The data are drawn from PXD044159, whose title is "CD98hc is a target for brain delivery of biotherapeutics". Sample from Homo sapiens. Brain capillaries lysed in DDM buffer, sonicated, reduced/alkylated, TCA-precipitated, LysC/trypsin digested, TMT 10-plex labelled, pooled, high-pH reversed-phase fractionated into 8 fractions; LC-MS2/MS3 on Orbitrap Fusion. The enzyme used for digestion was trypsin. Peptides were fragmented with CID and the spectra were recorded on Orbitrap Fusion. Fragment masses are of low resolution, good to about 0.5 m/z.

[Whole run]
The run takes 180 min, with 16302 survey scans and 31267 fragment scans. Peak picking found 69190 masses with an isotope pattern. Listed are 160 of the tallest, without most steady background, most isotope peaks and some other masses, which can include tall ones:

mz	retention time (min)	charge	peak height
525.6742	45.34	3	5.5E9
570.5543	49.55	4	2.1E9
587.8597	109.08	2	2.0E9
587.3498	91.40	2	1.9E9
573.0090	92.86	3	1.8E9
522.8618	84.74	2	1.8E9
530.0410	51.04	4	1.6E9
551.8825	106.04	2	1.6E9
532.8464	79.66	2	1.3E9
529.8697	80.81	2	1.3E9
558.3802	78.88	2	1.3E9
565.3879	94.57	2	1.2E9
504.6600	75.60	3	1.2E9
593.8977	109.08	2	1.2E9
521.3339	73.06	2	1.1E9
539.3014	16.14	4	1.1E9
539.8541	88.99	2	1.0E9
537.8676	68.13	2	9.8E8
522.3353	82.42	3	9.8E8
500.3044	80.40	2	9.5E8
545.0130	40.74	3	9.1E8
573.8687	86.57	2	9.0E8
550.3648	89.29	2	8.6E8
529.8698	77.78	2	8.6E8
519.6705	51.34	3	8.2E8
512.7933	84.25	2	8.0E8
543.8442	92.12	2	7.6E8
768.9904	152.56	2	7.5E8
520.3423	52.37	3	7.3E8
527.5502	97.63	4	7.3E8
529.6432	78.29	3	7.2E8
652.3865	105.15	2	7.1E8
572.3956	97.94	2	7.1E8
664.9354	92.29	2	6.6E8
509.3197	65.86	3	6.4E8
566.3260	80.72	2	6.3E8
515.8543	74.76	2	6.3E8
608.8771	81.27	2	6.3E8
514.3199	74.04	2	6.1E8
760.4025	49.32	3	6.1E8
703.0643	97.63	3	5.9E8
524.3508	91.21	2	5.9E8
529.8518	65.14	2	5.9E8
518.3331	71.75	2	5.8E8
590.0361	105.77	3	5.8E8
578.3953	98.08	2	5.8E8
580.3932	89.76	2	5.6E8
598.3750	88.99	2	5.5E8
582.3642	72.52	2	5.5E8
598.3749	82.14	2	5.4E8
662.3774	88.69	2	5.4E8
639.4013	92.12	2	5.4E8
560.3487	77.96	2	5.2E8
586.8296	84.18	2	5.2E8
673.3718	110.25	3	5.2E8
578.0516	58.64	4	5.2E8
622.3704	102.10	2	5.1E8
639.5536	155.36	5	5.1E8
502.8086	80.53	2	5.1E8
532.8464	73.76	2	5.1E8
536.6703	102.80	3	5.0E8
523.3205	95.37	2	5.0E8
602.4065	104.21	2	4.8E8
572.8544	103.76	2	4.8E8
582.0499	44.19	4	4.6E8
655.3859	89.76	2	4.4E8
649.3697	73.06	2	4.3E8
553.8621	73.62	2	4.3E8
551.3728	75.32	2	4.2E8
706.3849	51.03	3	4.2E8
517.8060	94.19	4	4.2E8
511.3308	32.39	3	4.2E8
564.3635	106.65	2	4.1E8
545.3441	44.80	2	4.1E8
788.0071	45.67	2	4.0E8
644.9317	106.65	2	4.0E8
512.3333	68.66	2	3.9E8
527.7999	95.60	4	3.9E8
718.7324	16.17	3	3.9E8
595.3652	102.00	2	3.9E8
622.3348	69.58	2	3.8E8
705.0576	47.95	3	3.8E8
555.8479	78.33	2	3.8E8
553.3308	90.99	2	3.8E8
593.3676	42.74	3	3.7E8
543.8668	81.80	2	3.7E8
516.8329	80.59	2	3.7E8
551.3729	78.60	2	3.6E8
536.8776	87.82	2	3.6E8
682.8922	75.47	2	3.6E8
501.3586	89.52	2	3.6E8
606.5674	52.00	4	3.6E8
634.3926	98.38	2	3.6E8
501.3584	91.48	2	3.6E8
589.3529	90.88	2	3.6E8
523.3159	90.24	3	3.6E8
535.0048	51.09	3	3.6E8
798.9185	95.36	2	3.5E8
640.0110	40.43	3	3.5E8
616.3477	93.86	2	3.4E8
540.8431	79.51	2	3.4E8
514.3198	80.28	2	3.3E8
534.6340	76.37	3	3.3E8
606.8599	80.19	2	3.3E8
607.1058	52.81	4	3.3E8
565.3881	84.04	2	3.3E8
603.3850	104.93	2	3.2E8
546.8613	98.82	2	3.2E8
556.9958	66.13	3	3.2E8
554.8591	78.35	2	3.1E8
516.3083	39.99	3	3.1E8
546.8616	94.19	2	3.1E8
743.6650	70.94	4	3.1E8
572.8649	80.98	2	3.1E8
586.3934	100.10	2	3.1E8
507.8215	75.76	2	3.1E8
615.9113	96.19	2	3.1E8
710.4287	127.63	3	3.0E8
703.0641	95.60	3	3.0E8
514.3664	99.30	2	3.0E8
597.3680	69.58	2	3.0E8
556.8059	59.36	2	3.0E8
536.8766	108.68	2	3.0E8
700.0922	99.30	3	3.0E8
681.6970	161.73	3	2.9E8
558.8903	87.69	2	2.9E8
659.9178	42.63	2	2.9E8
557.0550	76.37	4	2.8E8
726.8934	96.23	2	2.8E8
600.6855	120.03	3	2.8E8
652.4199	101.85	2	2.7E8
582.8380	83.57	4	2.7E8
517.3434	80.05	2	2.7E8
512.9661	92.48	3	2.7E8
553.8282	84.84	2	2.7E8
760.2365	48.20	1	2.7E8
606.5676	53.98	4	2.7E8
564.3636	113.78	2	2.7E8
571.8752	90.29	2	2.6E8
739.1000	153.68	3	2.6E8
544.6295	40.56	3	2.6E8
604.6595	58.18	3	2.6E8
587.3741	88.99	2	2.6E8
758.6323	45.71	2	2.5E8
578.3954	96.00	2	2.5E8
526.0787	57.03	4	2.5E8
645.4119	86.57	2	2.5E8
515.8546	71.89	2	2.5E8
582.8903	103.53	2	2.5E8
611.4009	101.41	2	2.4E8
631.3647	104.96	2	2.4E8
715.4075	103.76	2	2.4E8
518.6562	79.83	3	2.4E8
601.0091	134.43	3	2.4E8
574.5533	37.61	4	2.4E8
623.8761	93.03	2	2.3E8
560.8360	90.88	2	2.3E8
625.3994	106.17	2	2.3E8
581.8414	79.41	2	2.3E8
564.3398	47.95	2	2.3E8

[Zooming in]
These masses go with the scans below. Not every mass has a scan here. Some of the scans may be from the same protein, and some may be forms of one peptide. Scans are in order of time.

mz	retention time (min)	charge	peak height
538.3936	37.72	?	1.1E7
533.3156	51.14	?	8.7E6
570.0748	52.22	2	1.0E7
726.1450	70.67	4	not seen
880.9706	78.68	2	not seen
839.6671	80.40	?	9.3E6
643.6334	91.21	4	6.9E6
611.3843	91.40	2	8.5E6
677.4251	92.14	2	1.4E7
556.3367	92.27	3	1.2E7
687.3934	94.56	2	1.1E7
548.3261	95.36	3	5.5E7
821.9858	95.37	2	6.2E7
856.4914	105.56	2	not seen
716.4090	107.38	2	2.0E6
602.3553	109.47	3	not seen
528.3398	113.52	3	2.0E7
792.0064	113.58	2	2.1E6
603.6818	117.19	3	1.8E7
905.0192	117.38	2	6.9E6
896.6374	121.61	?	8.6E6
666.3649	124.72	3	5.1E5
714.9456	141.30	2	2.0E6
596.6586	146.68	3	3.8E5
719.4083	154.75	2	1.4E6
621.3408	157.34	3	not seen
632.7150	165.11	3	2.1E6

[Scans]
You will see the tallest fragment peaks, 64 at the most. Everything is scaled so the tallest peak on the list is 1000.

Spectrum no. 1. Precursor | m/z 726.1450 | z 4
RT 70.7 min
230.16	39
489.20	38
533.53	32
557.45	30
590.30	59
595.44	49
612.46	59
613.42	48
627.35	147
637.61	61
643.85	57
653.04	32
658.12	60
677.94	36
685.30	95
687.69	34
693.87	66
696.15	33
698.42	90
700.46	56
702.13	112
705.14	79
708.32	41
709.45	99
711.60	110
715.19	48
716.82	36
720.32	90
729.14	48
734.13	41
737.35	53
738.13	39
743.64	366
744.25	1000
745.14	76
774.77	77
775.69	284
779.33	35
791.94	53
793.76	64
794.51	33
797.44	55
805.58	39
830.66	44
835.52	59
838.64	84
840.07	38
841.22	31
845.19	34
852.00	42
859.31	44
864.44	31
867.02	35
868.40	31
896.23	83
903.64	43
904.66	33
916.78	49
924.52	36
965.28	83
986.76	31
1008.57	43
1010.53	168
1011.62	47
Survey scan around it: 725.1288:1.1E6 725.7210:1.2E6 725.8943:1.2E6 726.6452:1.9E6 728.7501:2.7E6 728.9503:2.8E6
Peak identities:
838.64: y18++
720.32: y24+++
685.30: b7
743.64: y16-H2O++
744.25: y16-NH3++
Possible sequences:
1) (+229.16)-AAAAGGGGPGTAVGATGSGIAAAAAGLAVYRR selected as M+2 | weak, 40%

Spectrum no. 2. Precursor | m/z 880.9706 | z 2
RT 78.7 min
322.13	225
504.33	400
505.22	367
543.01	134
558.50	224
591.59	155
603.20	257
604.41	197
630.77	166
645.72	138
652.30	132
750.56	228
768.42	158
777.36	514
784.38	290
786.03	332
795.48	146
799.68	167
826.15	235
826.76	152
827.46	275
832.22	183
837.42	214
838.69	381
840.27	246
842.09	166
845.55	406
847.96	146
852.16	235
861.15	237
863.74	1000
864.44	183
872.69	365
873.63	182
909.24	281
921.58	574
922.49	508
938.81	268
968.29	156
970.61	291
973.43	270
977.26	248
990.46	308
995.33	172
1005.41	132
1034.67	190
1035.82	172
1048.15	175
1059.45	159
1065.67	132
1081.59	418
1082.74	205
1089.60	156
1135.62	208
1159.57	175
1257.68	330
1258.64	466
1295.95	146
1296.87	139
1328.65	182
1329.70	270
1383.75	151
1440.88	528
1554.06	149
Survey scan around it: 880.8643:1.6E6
Peak identities:
504.33: y3 +AGK(+229.16)
603.20: y4 +V
750.56: y5 +F
864.44: y6 +N
921.58: y7 +G
1034.67: y8 +L
1135.62: y9 +T
777.36: y13++
845.55: y14++ +H
322.13: b3 +AHL
840.27: b8
1257.68: b12
1328.65: b13 +A
Possible sequences:
1) AHLGSC(+57.02)TLGNFVAGK(+229.16) | very strong, 99%

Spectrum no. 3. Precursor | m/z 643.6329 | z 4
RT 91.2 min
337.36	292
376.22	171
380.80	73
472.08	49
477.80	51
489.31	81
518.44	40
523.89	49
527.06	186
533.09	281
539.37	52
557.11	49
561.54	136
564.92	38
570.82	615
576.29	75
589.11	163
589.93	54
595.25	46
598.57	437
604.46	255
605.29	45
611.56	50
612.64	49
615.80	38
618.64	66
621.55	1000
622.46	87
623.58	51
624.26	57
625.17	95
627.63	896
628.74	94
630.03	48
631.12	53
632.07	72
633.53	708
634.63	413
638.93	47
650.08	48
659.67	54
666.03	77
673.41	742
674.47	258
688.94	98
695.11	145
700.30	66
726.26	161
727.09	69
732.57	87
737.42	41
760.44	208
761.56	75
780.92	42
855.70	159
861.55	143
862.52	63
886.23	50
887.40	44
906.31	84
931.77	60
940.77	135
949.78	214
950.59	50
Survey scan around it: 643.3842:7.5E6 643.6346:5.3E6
Peak identities:
376.22: y1 +K(+229.16)
489.31: y2 +L
576.29: y3 +S
673.41: y4 +P
337.36: y4++
760.44: y5 +S
861.55: y6 +T
561.54: y8++ +FI
533.09: b10+++
855.70: b11++ +I
570.82: b11+++
906.31: b12++ +T
604.46: b12+++
949.78: b13++ +S
633.53: b13+++
732.57: b16+++ +PSL
940.77: b13-H2O++
674.47: y4 13C
761.56: y5 13C
862.52: y6 13C
Possible sequences:
1) (+229.16)-K(+229.16)PITPEHSTFITSPSLK(+229.16) selected as M+1 | very strong, 99%

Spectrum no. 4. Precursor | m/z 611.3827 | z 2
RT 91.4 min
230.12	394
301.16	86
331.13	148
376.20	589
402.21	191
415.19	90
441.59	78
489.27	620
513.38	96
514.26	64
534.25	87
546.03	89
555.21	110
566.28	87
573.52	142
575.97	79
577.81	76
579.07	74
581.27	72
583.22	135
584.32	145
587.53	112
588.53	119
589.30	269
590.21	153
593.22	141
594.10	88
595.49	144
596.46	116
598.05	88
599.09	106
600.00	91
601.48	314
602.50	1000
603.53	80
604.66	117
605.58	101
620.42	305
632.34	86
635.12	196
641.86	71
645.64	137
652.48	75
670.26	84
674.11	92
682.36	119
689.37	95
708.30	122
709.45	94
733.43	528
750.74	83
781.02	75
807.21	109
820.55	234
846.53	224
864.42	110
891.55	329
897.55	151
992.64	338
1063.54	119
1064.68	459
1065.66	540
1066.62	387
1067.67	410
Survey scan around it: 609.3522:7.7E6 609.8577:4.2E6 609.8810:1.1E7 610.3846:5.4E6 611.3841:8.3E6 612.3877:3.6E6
Peak identities:
376.20: y1 +K(+229.16)
620.42: y3 +ML
733.43: y4 +L
820.55: y5 +S
891.55: y6 +A
331.13: b1 +(+229.16)-T
402.21: b2 +A
846.53: b6
584.32: b4-H2O
489.27: b3 or y2
602.50: precursor-H2O++
Possible sequences:
1) (+229.16)-TASLMLK(+229.16) | very strong, 99%

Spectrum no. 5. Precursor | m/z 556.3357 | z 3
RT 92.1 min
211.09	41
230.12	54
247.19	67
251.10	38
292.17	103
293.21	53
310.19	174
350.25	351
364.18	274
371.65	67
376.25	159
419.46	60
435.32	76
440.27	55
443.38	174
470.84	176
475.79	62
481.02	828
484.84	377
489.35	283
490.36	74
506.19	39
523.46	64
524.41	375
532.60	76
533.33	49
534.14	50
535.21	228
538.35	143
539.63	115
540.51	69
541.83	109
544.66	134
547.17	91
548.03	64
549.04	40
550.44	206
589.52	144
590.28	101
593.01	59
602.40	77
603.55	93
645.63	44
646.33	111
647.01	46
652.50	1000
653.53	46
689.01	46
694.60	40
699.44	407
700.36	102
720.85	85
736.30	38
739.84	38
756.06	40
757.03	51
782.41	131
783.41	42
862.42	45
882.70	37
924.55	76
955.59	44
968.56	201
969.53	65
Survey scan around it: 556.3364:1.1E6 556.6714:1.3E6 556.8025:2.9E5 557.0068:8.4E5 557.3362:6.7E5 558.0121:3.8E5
Peak identities:
376.25: y1 +K(+229.16)
489.35: y2 +I
602.40: y3 +L
699.44: y4 +P
350.25: y4++
652.50: y9++
720.85: y10++ +H
481.02: y10+++
364.18: b3 +LLH
782.41: b7
968.56: b8 +W
484.84: b8++
533.33: b9++ +P
646.33: b11++ +LI
524.41: b9-H2O++
443.38: y5++ or b4-H2O
550.44: precursor-H2O+++
490.36: y2 13C
700.36: y4 13C
783.41: b7 13C
969.53: b8 13C
Possible sequences:
1) LLHPPSHWPLIK(+229.16) | very strong, 99%

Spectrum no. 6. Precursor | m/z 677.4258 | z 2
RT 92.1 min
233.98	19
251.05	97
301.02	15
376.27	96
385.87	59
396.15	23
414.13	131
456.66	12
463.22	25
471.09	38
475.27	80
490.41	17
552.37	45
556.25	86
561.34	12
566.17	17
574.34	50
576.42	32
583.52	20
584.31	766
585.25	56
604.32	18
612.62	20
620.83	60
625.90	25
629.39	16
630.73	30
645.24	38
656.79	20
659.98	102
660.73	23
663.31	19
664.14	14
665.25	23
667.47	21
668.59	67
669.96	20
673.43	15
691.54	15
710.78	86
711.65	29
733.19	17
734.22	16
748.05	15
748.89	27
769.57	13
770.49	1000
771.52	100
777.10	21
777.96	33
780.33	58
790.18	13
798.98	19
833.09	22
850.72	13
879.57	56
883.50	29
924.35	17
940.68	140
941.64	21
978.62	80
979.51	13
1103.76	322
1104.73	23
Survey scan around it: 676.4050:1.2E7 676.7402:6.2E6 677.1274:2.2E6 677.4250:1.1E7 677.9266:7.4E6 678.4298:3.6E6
Peak identities:
376.27: y1 +K(+229.16)
475.27: y2 +V
574.34: y3 +V
770.49: y5 +PV
385.87: y5++
883.50: y6 +L
940.68: y7 +G
1103.76: y8 +Y
552.37: y8++
620.83: y9++ +H
251.05: b2 +LH
414.13: b3 +Y
584.31: b5 +GL
780.33: b7 +PV
879.57: b8 +V
978.62: b9 +V
396.15: b3-H2O
556.25: y3-H2O or a5
668.59: precursor-H2O++
585.25: b5 13C
771.52: y5 13C
941.64: y7 13C
979.51: b9 13C
1104.73: y8 13C
Possible sequences:
1) LHYGLPVVVK(+229.16) | very strong, 99%

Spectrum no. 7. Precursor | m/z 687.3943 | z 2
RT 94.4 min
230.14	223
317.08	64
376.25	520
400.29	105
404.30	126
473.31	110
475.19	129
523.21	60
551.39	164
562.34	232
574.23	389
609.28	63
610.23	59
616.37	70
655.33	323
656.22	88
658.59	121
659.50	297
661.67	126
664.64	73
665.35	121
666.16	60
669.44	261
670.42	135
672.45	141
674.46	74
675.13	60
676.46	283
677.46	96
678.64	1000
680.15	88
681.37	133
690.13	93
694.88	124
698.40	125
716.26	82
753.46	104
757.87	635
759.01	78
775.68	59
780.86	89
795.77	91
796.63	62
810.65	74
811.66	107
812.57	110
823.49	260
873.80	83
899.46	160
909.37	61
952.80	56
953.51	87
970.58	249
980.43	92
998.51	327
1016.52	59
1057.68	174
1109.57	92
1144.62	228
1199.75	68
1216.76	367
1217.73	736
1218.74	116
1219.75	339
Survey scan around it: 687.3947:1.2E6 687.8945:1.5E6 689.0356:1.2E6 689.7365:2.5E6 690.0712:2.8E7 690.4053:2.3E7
Peak identities:
562.34: y3 +SVK(+229.16)
676.46: y4 +N
823.49: y5 +F
970.58: y6 +F
1057.68: y7 +S
317.08: b1 +(+229.16)-S
404.30: b2 +S
551.39: b3 +F
698.40: b4 +F
812.57: b5 +N
899.46: b6 +S
998.51: b7 +V
953.51: y6-NH3
980.43: b7-H2O
523.21: a3
376.25: y1 or a2
678.64: precursor-H2O++
677.46: y4 13C
Possible sequences:
1) (+229.16)-SSFFNSVK(+229.16) | very strong, 99%

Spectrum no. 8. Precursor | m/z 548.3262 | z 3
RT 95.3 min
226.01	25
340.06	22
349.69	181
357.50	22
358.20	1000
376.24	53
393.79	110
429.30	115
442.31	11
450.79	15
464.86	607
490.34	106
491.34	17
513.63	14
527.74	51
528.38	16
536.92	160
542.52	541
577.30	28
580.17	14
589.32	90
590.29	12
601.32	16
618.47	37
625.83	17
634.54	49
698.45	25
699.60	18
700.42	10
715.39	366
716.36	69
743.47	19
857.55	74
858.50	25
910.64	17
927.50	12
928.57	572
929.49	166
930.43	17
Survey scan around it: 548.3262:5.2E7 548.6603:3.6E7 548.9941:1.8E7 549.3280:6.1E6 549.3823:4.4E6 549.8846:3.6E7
Peak identities:
376.24: y1 +K(+229.16)
490.34: y2 +N
618.47: y3 +Q
715.39: y4 +P
393.79: y5++ +A
527.74: y8++ +PGN
589.32: b3 +(+229.16)-VLF
743.47: b5 +PG
857.55: b6 +N
429.30: b6++
928.57: b7 +A
464.86: b7++
577.30: b9++ +PQ
634.54: b10++ +N
698.45: y4-NH3
358.20: y4++ or y1-H2O
542.52: precursor-H2O+++
491.34: y2 13C
590.29: b3 13C
716.36: y4 13C
858.50: b6 13C
929.49: b7 13C
Possible sequences:
1) (+229.16)-VLFPGNAPQNK(+229.16) | very strong, 99%

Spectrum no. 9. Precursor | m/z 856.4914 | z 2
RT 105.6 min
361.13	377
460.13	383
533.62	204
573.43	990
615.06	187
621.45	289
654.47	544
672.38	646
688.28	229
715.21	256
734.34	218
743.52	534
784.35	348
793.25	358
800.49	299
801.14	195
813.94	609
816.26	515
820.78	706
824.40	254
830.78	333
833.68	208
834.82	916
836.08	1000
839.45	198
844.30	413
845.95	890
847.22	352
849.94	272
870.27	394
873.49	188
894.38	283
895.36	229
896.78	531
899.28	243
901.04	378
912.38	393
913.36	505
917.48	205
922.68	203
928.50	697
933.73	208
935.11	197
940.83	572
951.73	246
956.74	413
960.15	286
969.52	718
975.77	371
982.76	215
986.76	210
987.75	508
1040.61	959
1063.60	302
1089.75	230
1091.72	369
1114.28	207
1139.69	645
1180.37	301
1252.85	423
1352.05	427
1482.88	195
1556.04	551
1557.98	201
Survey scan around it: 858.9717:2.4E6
Peak identities:
621.45: y4
784.35: y5 +Y
912.38: y6 +Q
969.52: y7 +G
1040.61: y8 +A
1139.69: y9 +V
1252.85: y10 +L
1352.05: y11 +V
361.13: b1 +(+229.16)-M
460.13: b2 +V
573.43: b3 +L
672.38: b4 +V
743.52: b5 +A
800.49: b6 +G
928.50: b7 +Q
1091.72: b8 +Y
654.47: b4-H2O
847.22: precursor-H2O++
Possible sequences:
1) (+229.16)-MVLVAGQYSTGK(+229.16) | very strong, 99%

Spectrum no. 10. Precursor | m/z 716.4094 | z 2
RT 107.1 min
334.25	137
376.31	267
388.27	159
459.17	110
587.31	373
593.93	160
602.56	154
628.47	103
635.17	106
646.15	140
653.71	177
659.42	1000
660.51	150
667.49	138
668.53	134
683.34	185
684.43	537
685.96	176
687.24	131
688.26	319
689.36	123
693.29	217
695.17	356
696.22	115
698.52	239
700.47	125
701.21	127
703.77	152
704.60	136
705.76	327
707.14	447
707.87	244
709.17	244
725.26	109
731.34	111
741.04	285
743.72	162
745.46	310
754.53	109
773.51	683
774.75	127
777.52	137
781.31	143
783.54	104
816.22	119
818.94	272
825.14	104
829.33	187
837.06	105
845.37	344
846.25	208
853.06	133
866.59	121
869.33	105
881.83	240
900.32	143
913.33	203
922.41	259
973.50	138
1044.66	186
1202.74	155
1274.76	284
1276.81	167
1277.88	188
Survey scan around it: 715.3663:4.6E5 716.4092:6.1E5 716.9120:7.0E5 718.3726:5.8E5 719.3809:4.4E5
Peak identities:
376.31: y1 +K(+229.16)
659.42: y3 +PW
845.37: y4 +W
973.50: y5 +Q
1044.66: y6 +A
388.27: b2 +(+229.16)-SA
459.17: b3 +A
587.31: b4 +Q
773.51: b5 +W
707.14: precursor-H2O++
660.51: y3 13C
846.25: y4 13C
Possible sequences:
1) (+229.16)-SAAQWPWK(+229.16) | very strong, 99%

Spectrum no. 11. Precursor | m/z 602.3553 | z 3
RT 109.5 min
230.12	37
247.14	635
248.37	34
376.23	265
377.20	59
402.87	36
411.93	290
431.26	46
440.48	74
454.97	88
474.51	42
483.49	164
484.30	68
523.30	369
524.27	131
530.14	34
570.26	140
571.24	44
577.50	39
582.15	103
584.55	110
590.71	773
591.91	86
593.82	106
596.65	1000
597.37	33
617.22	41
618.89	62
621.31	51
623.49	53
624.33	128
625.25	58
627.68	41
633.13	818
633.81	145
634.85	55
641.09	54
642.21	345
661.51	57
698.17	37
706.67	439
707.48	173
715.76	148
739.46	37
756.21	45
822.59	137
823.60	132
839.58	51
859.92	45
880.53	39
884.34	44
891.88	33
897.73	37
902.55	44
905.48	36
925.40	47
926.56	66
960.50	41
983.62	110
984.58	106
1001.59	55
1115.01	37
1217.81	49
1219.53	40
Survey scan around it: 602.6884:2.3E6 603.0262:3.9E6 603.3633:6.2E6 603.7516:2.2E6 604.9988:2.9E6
Peak identities:
376.23: y1 +K(+229.16)
523.30: y2 +F
624.33: y3 +T
822.59: y5 +PT
570.26: b4
839.58: b7 +PAT
926.56: b8 +S
983.62: b9 +G
642.21: b12++ +PTT
715.76: b13++ +F
454.97: b8-H2O++
582.15: b11-H2O++
633.13: b12-H2O++
706.67: b13-H2O++
483.49: b9-H2O++ or y7++
596.65: precursor-H2O+++
377.20: y1 13C
524.27: y2 13C
571.24: b4 13C
625.25: y3 13C
Possible sequences:
1) (+229.16)-LGAVPATSGPTTFK(+229.16) | very strong, 99%

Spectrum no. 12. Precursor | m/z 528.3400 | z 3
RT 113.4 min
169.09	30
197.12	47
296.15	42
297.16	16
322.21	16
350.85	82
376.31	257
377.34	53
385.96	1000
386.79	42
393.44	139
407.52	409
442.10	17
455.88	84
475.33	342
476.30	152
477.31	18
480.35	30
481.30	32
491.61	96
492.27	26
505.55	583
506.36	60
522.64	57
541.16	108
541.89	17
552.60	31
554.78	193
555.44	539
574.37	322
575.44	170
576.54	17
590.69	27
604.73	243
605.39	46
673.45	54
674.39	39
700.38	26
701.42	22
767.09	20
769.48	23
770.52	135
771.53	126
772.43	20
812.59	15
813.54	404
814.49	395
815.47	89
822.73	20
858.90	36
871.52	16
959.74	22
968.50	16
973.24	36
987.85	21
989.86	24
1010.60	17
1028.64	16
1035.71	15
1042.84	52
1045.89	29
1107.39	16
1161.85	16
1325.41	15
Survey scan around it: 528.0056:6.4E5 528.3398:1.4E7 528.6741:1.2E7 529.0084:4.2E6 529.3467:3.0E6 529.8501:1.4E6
Compared with scan 6, this peptide measures about 229.16 Da heavier. Recurring here: that scan's y1, y2, y3, y5, y5++ and y8++. Shifted by that mass: that scan's b2 to 480.35, b5 to 813.54.
Peak identities:
376.31: y1 +K(+229.16)
475.33: y2 +V
574.37: y3 +V
673.45: y4 +V
770.52: y5 +P
385.96: y5++
552.60: y8++ +YGL
480.35: b2 +(+229.16)-LH
700.38: b4 +YG
350.85: b4++
813.54: b5 +L
407.52: b5++
455.88: b6++ +P
505.55: b7++ +V
554.78: b8++ +V
604.73: b9++ +V
522.64: precursor-H2O+++
377.34: y1 13C
Possible sequences:
1) (+229.16)-LHYGLPVVVK(+229.16) | very strong, 99%

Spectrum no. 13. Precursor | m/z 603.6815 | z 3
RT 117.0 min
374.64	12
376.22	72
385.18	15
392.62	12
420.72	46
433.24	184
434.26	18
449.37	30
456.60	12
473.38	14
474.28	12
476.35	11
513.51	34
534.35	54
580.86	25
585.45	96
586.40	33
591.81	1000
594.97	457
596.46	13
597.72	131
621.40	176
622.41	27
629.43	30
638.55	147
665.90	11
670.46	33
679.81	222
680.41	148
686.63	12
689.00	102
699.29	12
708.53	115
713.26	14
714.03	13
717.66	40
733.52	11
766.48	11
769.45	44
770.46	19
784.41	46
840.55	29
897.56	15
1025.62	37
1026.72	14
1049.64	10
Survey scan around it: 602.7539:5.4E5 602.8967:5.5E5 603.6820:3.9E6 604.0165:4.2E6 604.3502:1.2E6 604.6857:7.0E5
Against scan 9, this peptide measures about 97.05 Da heavier. Shared peaks include that scan's y4 and y5. Shifted by that mass: scan 9's b3 to 670.46 (b4 here), b4 to 769.45 (b5 here), b5 to 840.55 (b6 here), b6 to 897.56 (b7 here), b7 to 1025.62 (b8 here).
Peak identities:
376.22: y1 +K(+229.16)
433.24: y2 +G
534.35: y3 +T
621.40: y4 +S
784.41: y5 +Y
670.46: b4
769.45: b5 +V
840.55: b6 +A
420.72: b6++
897.56: b7 +G
449.37: b7++
1025.62: b8 +Q
513.51: b8++
594.97: b9++ +Y
638.55: b10++ +S
689.00: b11++ +T
717.66: b12++ +G
629.43: b10-H2O++
679.81: b11-H2O++
708.53: b12-H2O++
597.72: precursor-H2O+++
434.26: y2 13C
622.41: y4 13C
770.46: b5 13C
1026.72: b8 13C
Possible sequences:
1) (+229.16)-PMVLVAGQYSTGK(+229.16) | very strong, 99%

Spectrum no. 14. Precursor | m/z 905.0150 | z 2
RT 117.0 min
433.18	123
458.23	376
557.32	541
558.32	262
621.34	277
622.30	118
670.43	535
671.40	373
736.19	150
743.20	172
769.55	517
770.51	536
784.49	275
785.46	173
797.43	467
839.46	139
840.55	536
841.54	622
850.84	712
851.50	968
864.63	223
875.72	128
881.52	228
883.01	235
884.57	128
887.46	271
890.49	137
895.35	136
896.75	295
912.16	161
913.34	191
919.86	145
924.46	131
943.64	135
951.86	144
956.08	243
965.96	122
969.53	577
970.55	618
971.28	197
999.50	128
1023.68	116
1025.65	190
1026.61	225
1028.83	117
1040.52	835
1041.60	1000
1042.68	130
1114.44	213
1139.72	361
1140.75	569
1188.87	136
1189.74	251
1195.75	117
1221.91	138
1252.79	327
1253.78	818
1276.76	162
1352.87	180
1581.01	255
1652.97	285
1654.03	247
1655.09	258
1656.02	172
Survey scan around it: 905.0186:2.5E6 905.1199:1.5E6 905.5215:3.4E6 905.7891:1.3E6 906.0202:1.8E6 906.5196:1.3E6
Same neutral mass as scan 13, at another charge and at about the same time. Shared peaks include scan 13's b4, b5, b6, b8, y2, y4 and y5.
Peak identities:
433.18: y2 +GK(+229.16)
621.34: y4 +ST
784.49: y5 +Y
969.53: y7 +GQ
1040.52: y8 +A
1139.72: y9 +V
1252.79: y10 +L
458.23: b2 +(+229.16)-PM
557.32: b3 +V
670.43: b4 +L
769.55: b5 +V
840.55: b6 +A
1025.65: b8 +GQ
558.32: b3 13C
622.30: y4 13C
785.46: y5 13C
Possible sequences:
1) (+229.16)-PMVLVAGQYSTGK(+229.16) | very strong, 99%

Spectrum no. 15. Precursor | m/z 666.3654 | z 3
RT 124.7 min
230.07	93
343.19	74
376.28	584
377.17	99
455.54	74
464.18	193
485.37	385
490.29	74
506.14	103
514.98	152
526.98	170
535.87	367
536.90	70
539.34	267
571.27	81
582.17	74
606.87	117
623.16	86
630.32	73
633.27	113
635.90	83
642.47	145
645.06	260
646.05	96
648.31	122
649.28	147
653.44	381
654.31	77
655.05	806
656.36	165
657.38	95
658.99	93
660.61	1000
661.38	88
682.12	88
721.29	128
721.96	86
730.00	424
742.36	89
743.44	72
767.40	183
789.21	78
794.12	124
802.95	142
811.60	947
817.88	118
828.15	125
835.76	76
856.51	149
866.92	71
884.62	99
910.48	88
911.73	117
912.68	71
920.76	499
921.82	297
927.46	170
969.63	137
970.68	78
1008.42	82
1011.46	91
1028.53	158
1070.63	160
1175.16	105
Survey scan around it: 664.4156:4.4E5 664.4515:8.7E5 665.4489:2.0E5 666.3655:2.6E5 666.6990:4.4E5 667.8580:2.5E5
Peak identities:
376.28: y1 +K(+229.16)
539.34: y2 +Y
653.44: y3 +N
767.40: y4 +N
927.46: y5 +C(+57.02)
464.18: y5++
1028.53: y6 +T
514.98: y6++
571.27: y7++ +L
742.36: b6
856.51: b7 +N
969.63: b8 +L
485.37: b8++
1070.63: b9 +T
535.87: b9++
730.00: b12++ +C(+57.02)NN
811.60: b13++ +Y
910.48: y5-NH3
1011.46: y6-NH3
526.98: b9-H2O++
606.87: b10-H2O++
660.61: precursor-H2O+++
377.17: y1 13C
654.31: y3 13C
970.68: b8 13C
Possible sequences:
1) (+229.16)-AAGILSNLTC(+57.02)NNYK(+229.16) | very strong, 99%

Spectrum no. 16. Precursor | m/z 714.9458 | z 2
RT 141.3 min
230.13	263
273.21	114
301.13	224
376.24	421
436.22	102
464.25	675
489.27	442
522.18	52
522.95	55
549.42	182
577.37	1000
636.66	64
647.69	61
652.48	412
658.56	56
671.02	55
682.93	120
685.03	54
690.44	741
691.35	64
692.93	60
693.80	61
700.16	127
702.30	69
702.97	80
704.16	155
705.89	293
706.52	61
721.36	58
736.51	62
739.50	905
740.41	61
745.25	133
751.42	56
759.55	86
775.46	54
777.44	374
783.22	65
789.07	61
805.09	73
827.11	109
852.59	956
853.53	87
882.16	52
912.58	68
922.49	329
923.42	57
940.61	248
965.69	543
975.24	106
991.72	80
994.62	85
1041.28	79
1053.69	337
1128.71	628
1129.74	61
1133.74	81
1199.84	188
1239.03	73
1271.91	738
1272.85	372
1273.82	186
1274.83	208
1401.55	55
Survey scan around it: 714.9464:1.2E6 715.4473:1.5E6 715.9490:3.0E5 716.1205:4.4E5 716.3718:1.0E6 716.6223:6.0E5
Peak identities:
376.24: y1 +K(+229.16)
489.27: y2 +L
652.48: y3 +Y
739.50: y4 +S
852.59: y5 +I
965.69: y6 +I
1128.71: y7 +Y
301.13: b1 +(+229.16)-A
464.25: b2 +Y
577.37: b3 +I
690.44: b4 +I
777.44: b5 +S
940.61: b6 +Y
1053.69: b7 +L
721.36: y4-H2O
759.55: b5-H2O
922.49: b6-H2O
273.21: a1
436.22: a2
549.42: a3
912.58: a6
705.89: precursor-H2O++
691.35: b4 13C
740.41: y4 13C
853.53: y5 13C
923.42: b6-H2O 13C
1129.74: y7 13C
Possible sequences:
1) (+229.16)-AYIISYLK(+229.16) | very strong, 99%

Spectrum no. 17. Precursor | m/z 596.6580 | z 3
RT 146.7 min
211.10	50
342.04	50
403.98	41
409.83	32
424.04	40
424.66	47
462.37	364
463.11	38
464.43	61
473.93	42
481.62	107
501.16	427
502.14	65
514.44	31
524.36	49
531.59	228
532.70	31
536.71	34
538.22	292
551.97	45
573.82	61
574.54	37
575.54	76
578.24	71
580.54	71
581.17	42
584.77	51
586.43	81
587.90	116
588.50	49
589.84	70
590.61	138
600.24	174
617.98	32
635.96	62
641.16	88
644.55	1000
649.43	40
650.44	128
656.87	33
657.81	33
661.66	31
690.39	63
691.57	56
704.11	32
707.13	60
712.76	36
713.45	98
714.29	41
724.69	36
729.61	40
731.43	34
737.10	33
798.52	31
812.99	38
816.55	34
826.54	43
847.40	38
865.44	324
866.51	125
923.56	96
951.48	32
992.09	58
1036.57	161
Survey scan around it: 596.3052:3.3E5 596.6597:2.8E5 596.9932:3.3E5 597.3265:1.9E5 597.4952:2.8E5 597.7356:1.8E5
Peak identities:
501.16: y4
600.24: y5 +V
713.45: y6 +L
826.54: y7 +L
923.56: y8 +P
462.37: y8++
464.43: b2 +(+229.16)-SF
650.44: b3 +W
865.44: b5 +SQ
481.62: b6++ +P
538.22: b7++ +L
644.55: b9++ +LV
590.61: precursor-H2O+++
502.14: y4 13C
714.29: y6 13C
866.51: b5 13C
Possible sequences:
1) (+229.16)-SFWSQPLLVPDNR | very strong, 99%

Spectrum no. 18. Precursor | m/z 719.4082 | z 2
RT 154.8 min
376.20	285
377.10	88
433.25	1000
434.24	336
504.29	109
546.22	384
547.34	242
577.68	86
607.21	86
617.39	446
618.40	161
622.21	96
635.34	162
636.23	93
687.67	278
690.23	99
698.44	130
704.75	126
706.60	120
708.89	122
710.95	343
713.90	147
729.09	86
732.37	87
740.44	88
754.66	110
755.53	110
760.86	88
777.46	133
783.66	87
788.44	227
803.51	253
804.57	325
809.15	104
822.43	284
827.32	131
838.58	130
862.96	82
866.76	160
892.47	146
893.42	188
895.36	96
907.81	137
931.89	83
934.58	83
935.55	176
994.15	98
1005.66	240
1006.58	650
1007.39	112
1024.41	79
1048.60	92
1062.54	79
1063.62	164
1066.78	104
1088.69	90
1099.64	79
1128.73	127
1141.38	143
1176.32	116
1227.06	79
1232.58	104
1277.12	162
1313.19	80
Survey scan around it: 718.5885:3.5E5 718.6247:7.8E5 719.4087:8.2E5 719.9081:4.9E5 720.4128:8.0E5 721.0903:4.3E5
Peak identities:
376.20: y1 +K(+229.16)
433.25: y2 +G
546.22: y3 +L
617.39: y4 +A
803.51: y5 +W
934.58: y6 +M
504.29: b5
635.34: b6 +M
892.47: b8 +WA
1005.66: b9 +L
1062.54: b10 +G
377.10: y1 13C
434.24: y2 13C
618.40: y4 13C
Possible sequences:
1) VYGALMWALGK(+229.16) | very strong, 99%

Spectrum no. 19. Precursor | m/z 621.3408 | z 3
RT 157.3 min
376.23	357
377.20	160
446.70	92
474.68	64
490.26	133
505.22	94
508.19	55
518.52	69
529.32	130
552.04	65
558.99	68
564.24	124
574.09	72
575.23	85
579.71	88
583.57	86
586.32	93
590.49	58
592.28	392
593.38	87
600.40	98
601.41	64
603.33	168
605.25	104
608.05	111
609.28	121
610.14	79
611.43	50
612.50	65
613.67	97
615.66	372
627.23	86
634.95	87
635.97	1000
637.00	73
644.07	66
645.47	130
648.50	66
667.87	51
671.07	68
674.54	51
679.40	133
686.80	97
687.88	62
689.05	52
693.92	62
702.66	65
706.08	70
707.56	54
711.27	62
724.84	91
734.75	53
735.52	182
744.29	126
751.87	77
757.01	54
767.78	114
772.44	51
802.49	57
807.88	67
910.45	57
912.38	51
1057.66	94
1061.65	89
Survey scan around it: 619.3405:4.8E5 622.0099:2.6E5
Peak identities:
376.23: y1 +K(+229.16)
505.22: y2 +E
592.28: y3 +S
910.45: b6
1057.66: b7 +F
529.32: b7++
586.32: b8++ +N
635.97: b9++ +V
679.40: b10++ +S
744.29: b11++ +E
575.23: y3-NH3
446.70: b6-H2O++
615.66: precursor-H2O+++
593.38: y3 13C
Possible sequences:
1) (+229.16)-MSTLTFFNVSEK(+229.16) | very strong, 99%

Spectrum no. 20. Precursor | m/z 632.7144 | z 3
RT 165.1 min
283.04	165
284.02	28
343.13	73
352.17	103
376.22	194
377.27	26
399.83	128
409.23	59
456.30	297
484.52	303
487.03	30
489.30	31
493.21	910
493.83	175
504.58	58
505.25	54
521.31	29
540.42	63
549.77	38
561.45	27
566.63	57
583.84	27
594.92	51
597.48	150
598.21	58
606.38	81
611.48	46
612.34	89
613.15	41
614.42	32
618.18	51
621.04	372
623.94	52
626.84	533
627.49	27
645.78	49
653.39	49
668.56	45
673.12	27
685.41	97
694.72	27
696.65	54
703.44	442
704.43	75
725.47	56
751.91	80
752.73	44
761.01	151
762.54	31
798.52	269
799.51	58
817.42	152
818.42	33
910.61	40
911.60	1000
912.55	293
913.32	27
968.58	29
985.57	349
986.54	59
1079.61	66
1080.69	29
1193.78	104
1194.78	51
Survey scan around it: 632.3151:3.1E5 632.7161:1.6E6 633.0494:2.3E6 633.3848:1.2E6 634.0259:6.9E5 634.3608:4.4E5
Peak identities:
376.22: y1 +K(+229.16)
505.25: y2 +E
606.38: y3 +T
703.44: y4 +P
352.17: y4++
817.42: y5 +N
409.23: y5++
985.57: y7 +PA
493.21: y7++
549.77: y8++ +L
612.34: b4
399.83: b5++ +W
911.60: b6 +L
456.30: b6++
1079.61: b8 +PA
540.42: b8++
1193.78: b9 +N
597.48: b9++
761.01: b12++ +PTE
685.41: y4-H2O
968.58: y7-NH3
484.52: y7-H2O++
751.91: b12-H2O++
798.52: b5 or y12++
626.84: precursor-H2O+++
377.27: y1 13C
613.15: b4 13C
704.43: y4 13C
818.42: y5 13C
912.55: b6 13C
986.54: y7 13C
1080.69: b8 13C
1194.78: b9 13C
Possible sequences:
1) (+229.16)-ALVVWLPANPTEK(+229.16) | very strong, 99%

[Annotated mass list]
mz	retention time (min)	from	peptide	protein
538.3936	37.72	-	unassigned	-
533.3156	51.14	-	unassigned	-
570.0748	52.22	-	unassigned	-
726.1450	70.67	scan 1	(+229.16)-AAAAGGGGPGTAVGATGSGIAAAAAGLAVYRR selected as M+2 (only a guess)	SMARCC1, if the peptide is right
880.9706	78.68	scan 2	AHLGSC(+57.02)TLGNFVAGK(+229.16)	ZNF512
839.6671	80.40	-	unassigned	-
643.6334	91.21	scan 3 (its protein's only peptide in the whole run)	(+229.16)-K(+229.16)PITPEHSTFITSPSLK(+229.16) selected as M+1	IFI44L (rests on one peptide)
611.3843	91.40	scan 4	(+229.16)-TASLMLK(+229.16)	ARSD
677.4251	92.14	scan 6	LHYGLPVVVK(+229.16)	CTNNB1
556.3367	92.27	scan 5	LLHPPSHWPLIK(+229.16)	CTNNB1
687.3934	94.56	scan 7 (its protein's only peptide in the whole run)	(+229.16)-SSFFNSVK(+229.16)	IFI44L (rests on one peptide)
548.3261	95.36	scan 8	(+229.16)-VLFPGNAPQNK(+229.16)	MAP1A
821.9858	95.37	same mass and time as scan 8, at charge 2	(+229.16)-VLFPGNAPQNK(+229.16)	MAP1A
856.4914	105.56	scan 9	(+229.16)-MVLVAGQYSTGK(+229.16)	EHD2
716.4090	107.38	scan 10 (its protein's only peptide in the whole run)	(+229.16)-SAAQWPWK(+229.16)	POGLUT1 (rests on one peptide)
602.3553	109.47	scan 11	(+229.16)-LGAVPATSGPTTFK(+229.16)	ZNF512
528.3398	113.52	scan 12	(+229.16)-LHYGLPVVVK(+229.16)	CTNNB1
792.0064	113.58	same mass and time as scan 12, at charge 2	(+229.16)-LHYGLPVVVK(+229.16)	CTNNB1
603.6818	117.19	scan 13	(+229.16)-PMVLVAGQYSTGK(+229.16)	EHD2
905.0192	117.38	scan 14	(+229.16)-PMVLVAGQYSTGK(+229.16)	EHD2
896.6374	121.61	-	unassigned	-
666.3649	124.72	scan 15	(+229.16)-AAGILSNLTC(+57.02)NNYK(+229.16)	CTNNB1
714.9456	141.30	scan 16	(+229.16)-AYIISYLK(+229.16)	EHD2 (or a close relative)
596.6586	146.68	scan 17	(+229.16)-SFWSQPLLVPDNR	EHD2
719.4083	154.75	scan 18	VYGALMWALGK(+229.16)	EHD2
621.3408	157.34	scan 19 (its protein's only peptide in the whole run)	(+229.16)-MSTLTFFNVSEK(+229.16)	OPCML (rests on one peptide)
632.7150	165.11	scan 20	(+229.16)-ALVVWLPANPTEK(+229.16)	MAP1A

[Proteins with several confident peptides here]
- Scans 2 and 11: 2 peptides of Zinc finger protein 512 (ZNF512, Q96ME7). These scans cover residues 5-18 and 425-439 of its 567 residues.
- Scans 3 and 7: 2 peptides of Interferon-induced protein 44-like (IFI44L, Q53G44). These scans cover residues 211-218 and 297-313 of its 452 residues.
- Scans 5, 6, 12 and 15: 3 peptides of Catenin beta-1 (CTNNB1, P35222). These scans cover residues 420-433 and 487-508 of its 781 residues.
- Scans 8 and 20: 2 peptides of Microtubule-associated protein 1A (MAP1A, P78559). These scans cover residues 249-261 and 265-275 of its 2803 residues.
- Scans 9, 13, 14, 16, 17 and 18: 5 peptides of EH domain-containing protein 2 (EHD2, Q9NZN4). These scans cover residues 59-71, 232-242, 256-268 and 308-315 of its 543 residues. 1 of the peptides could also come from a close relative.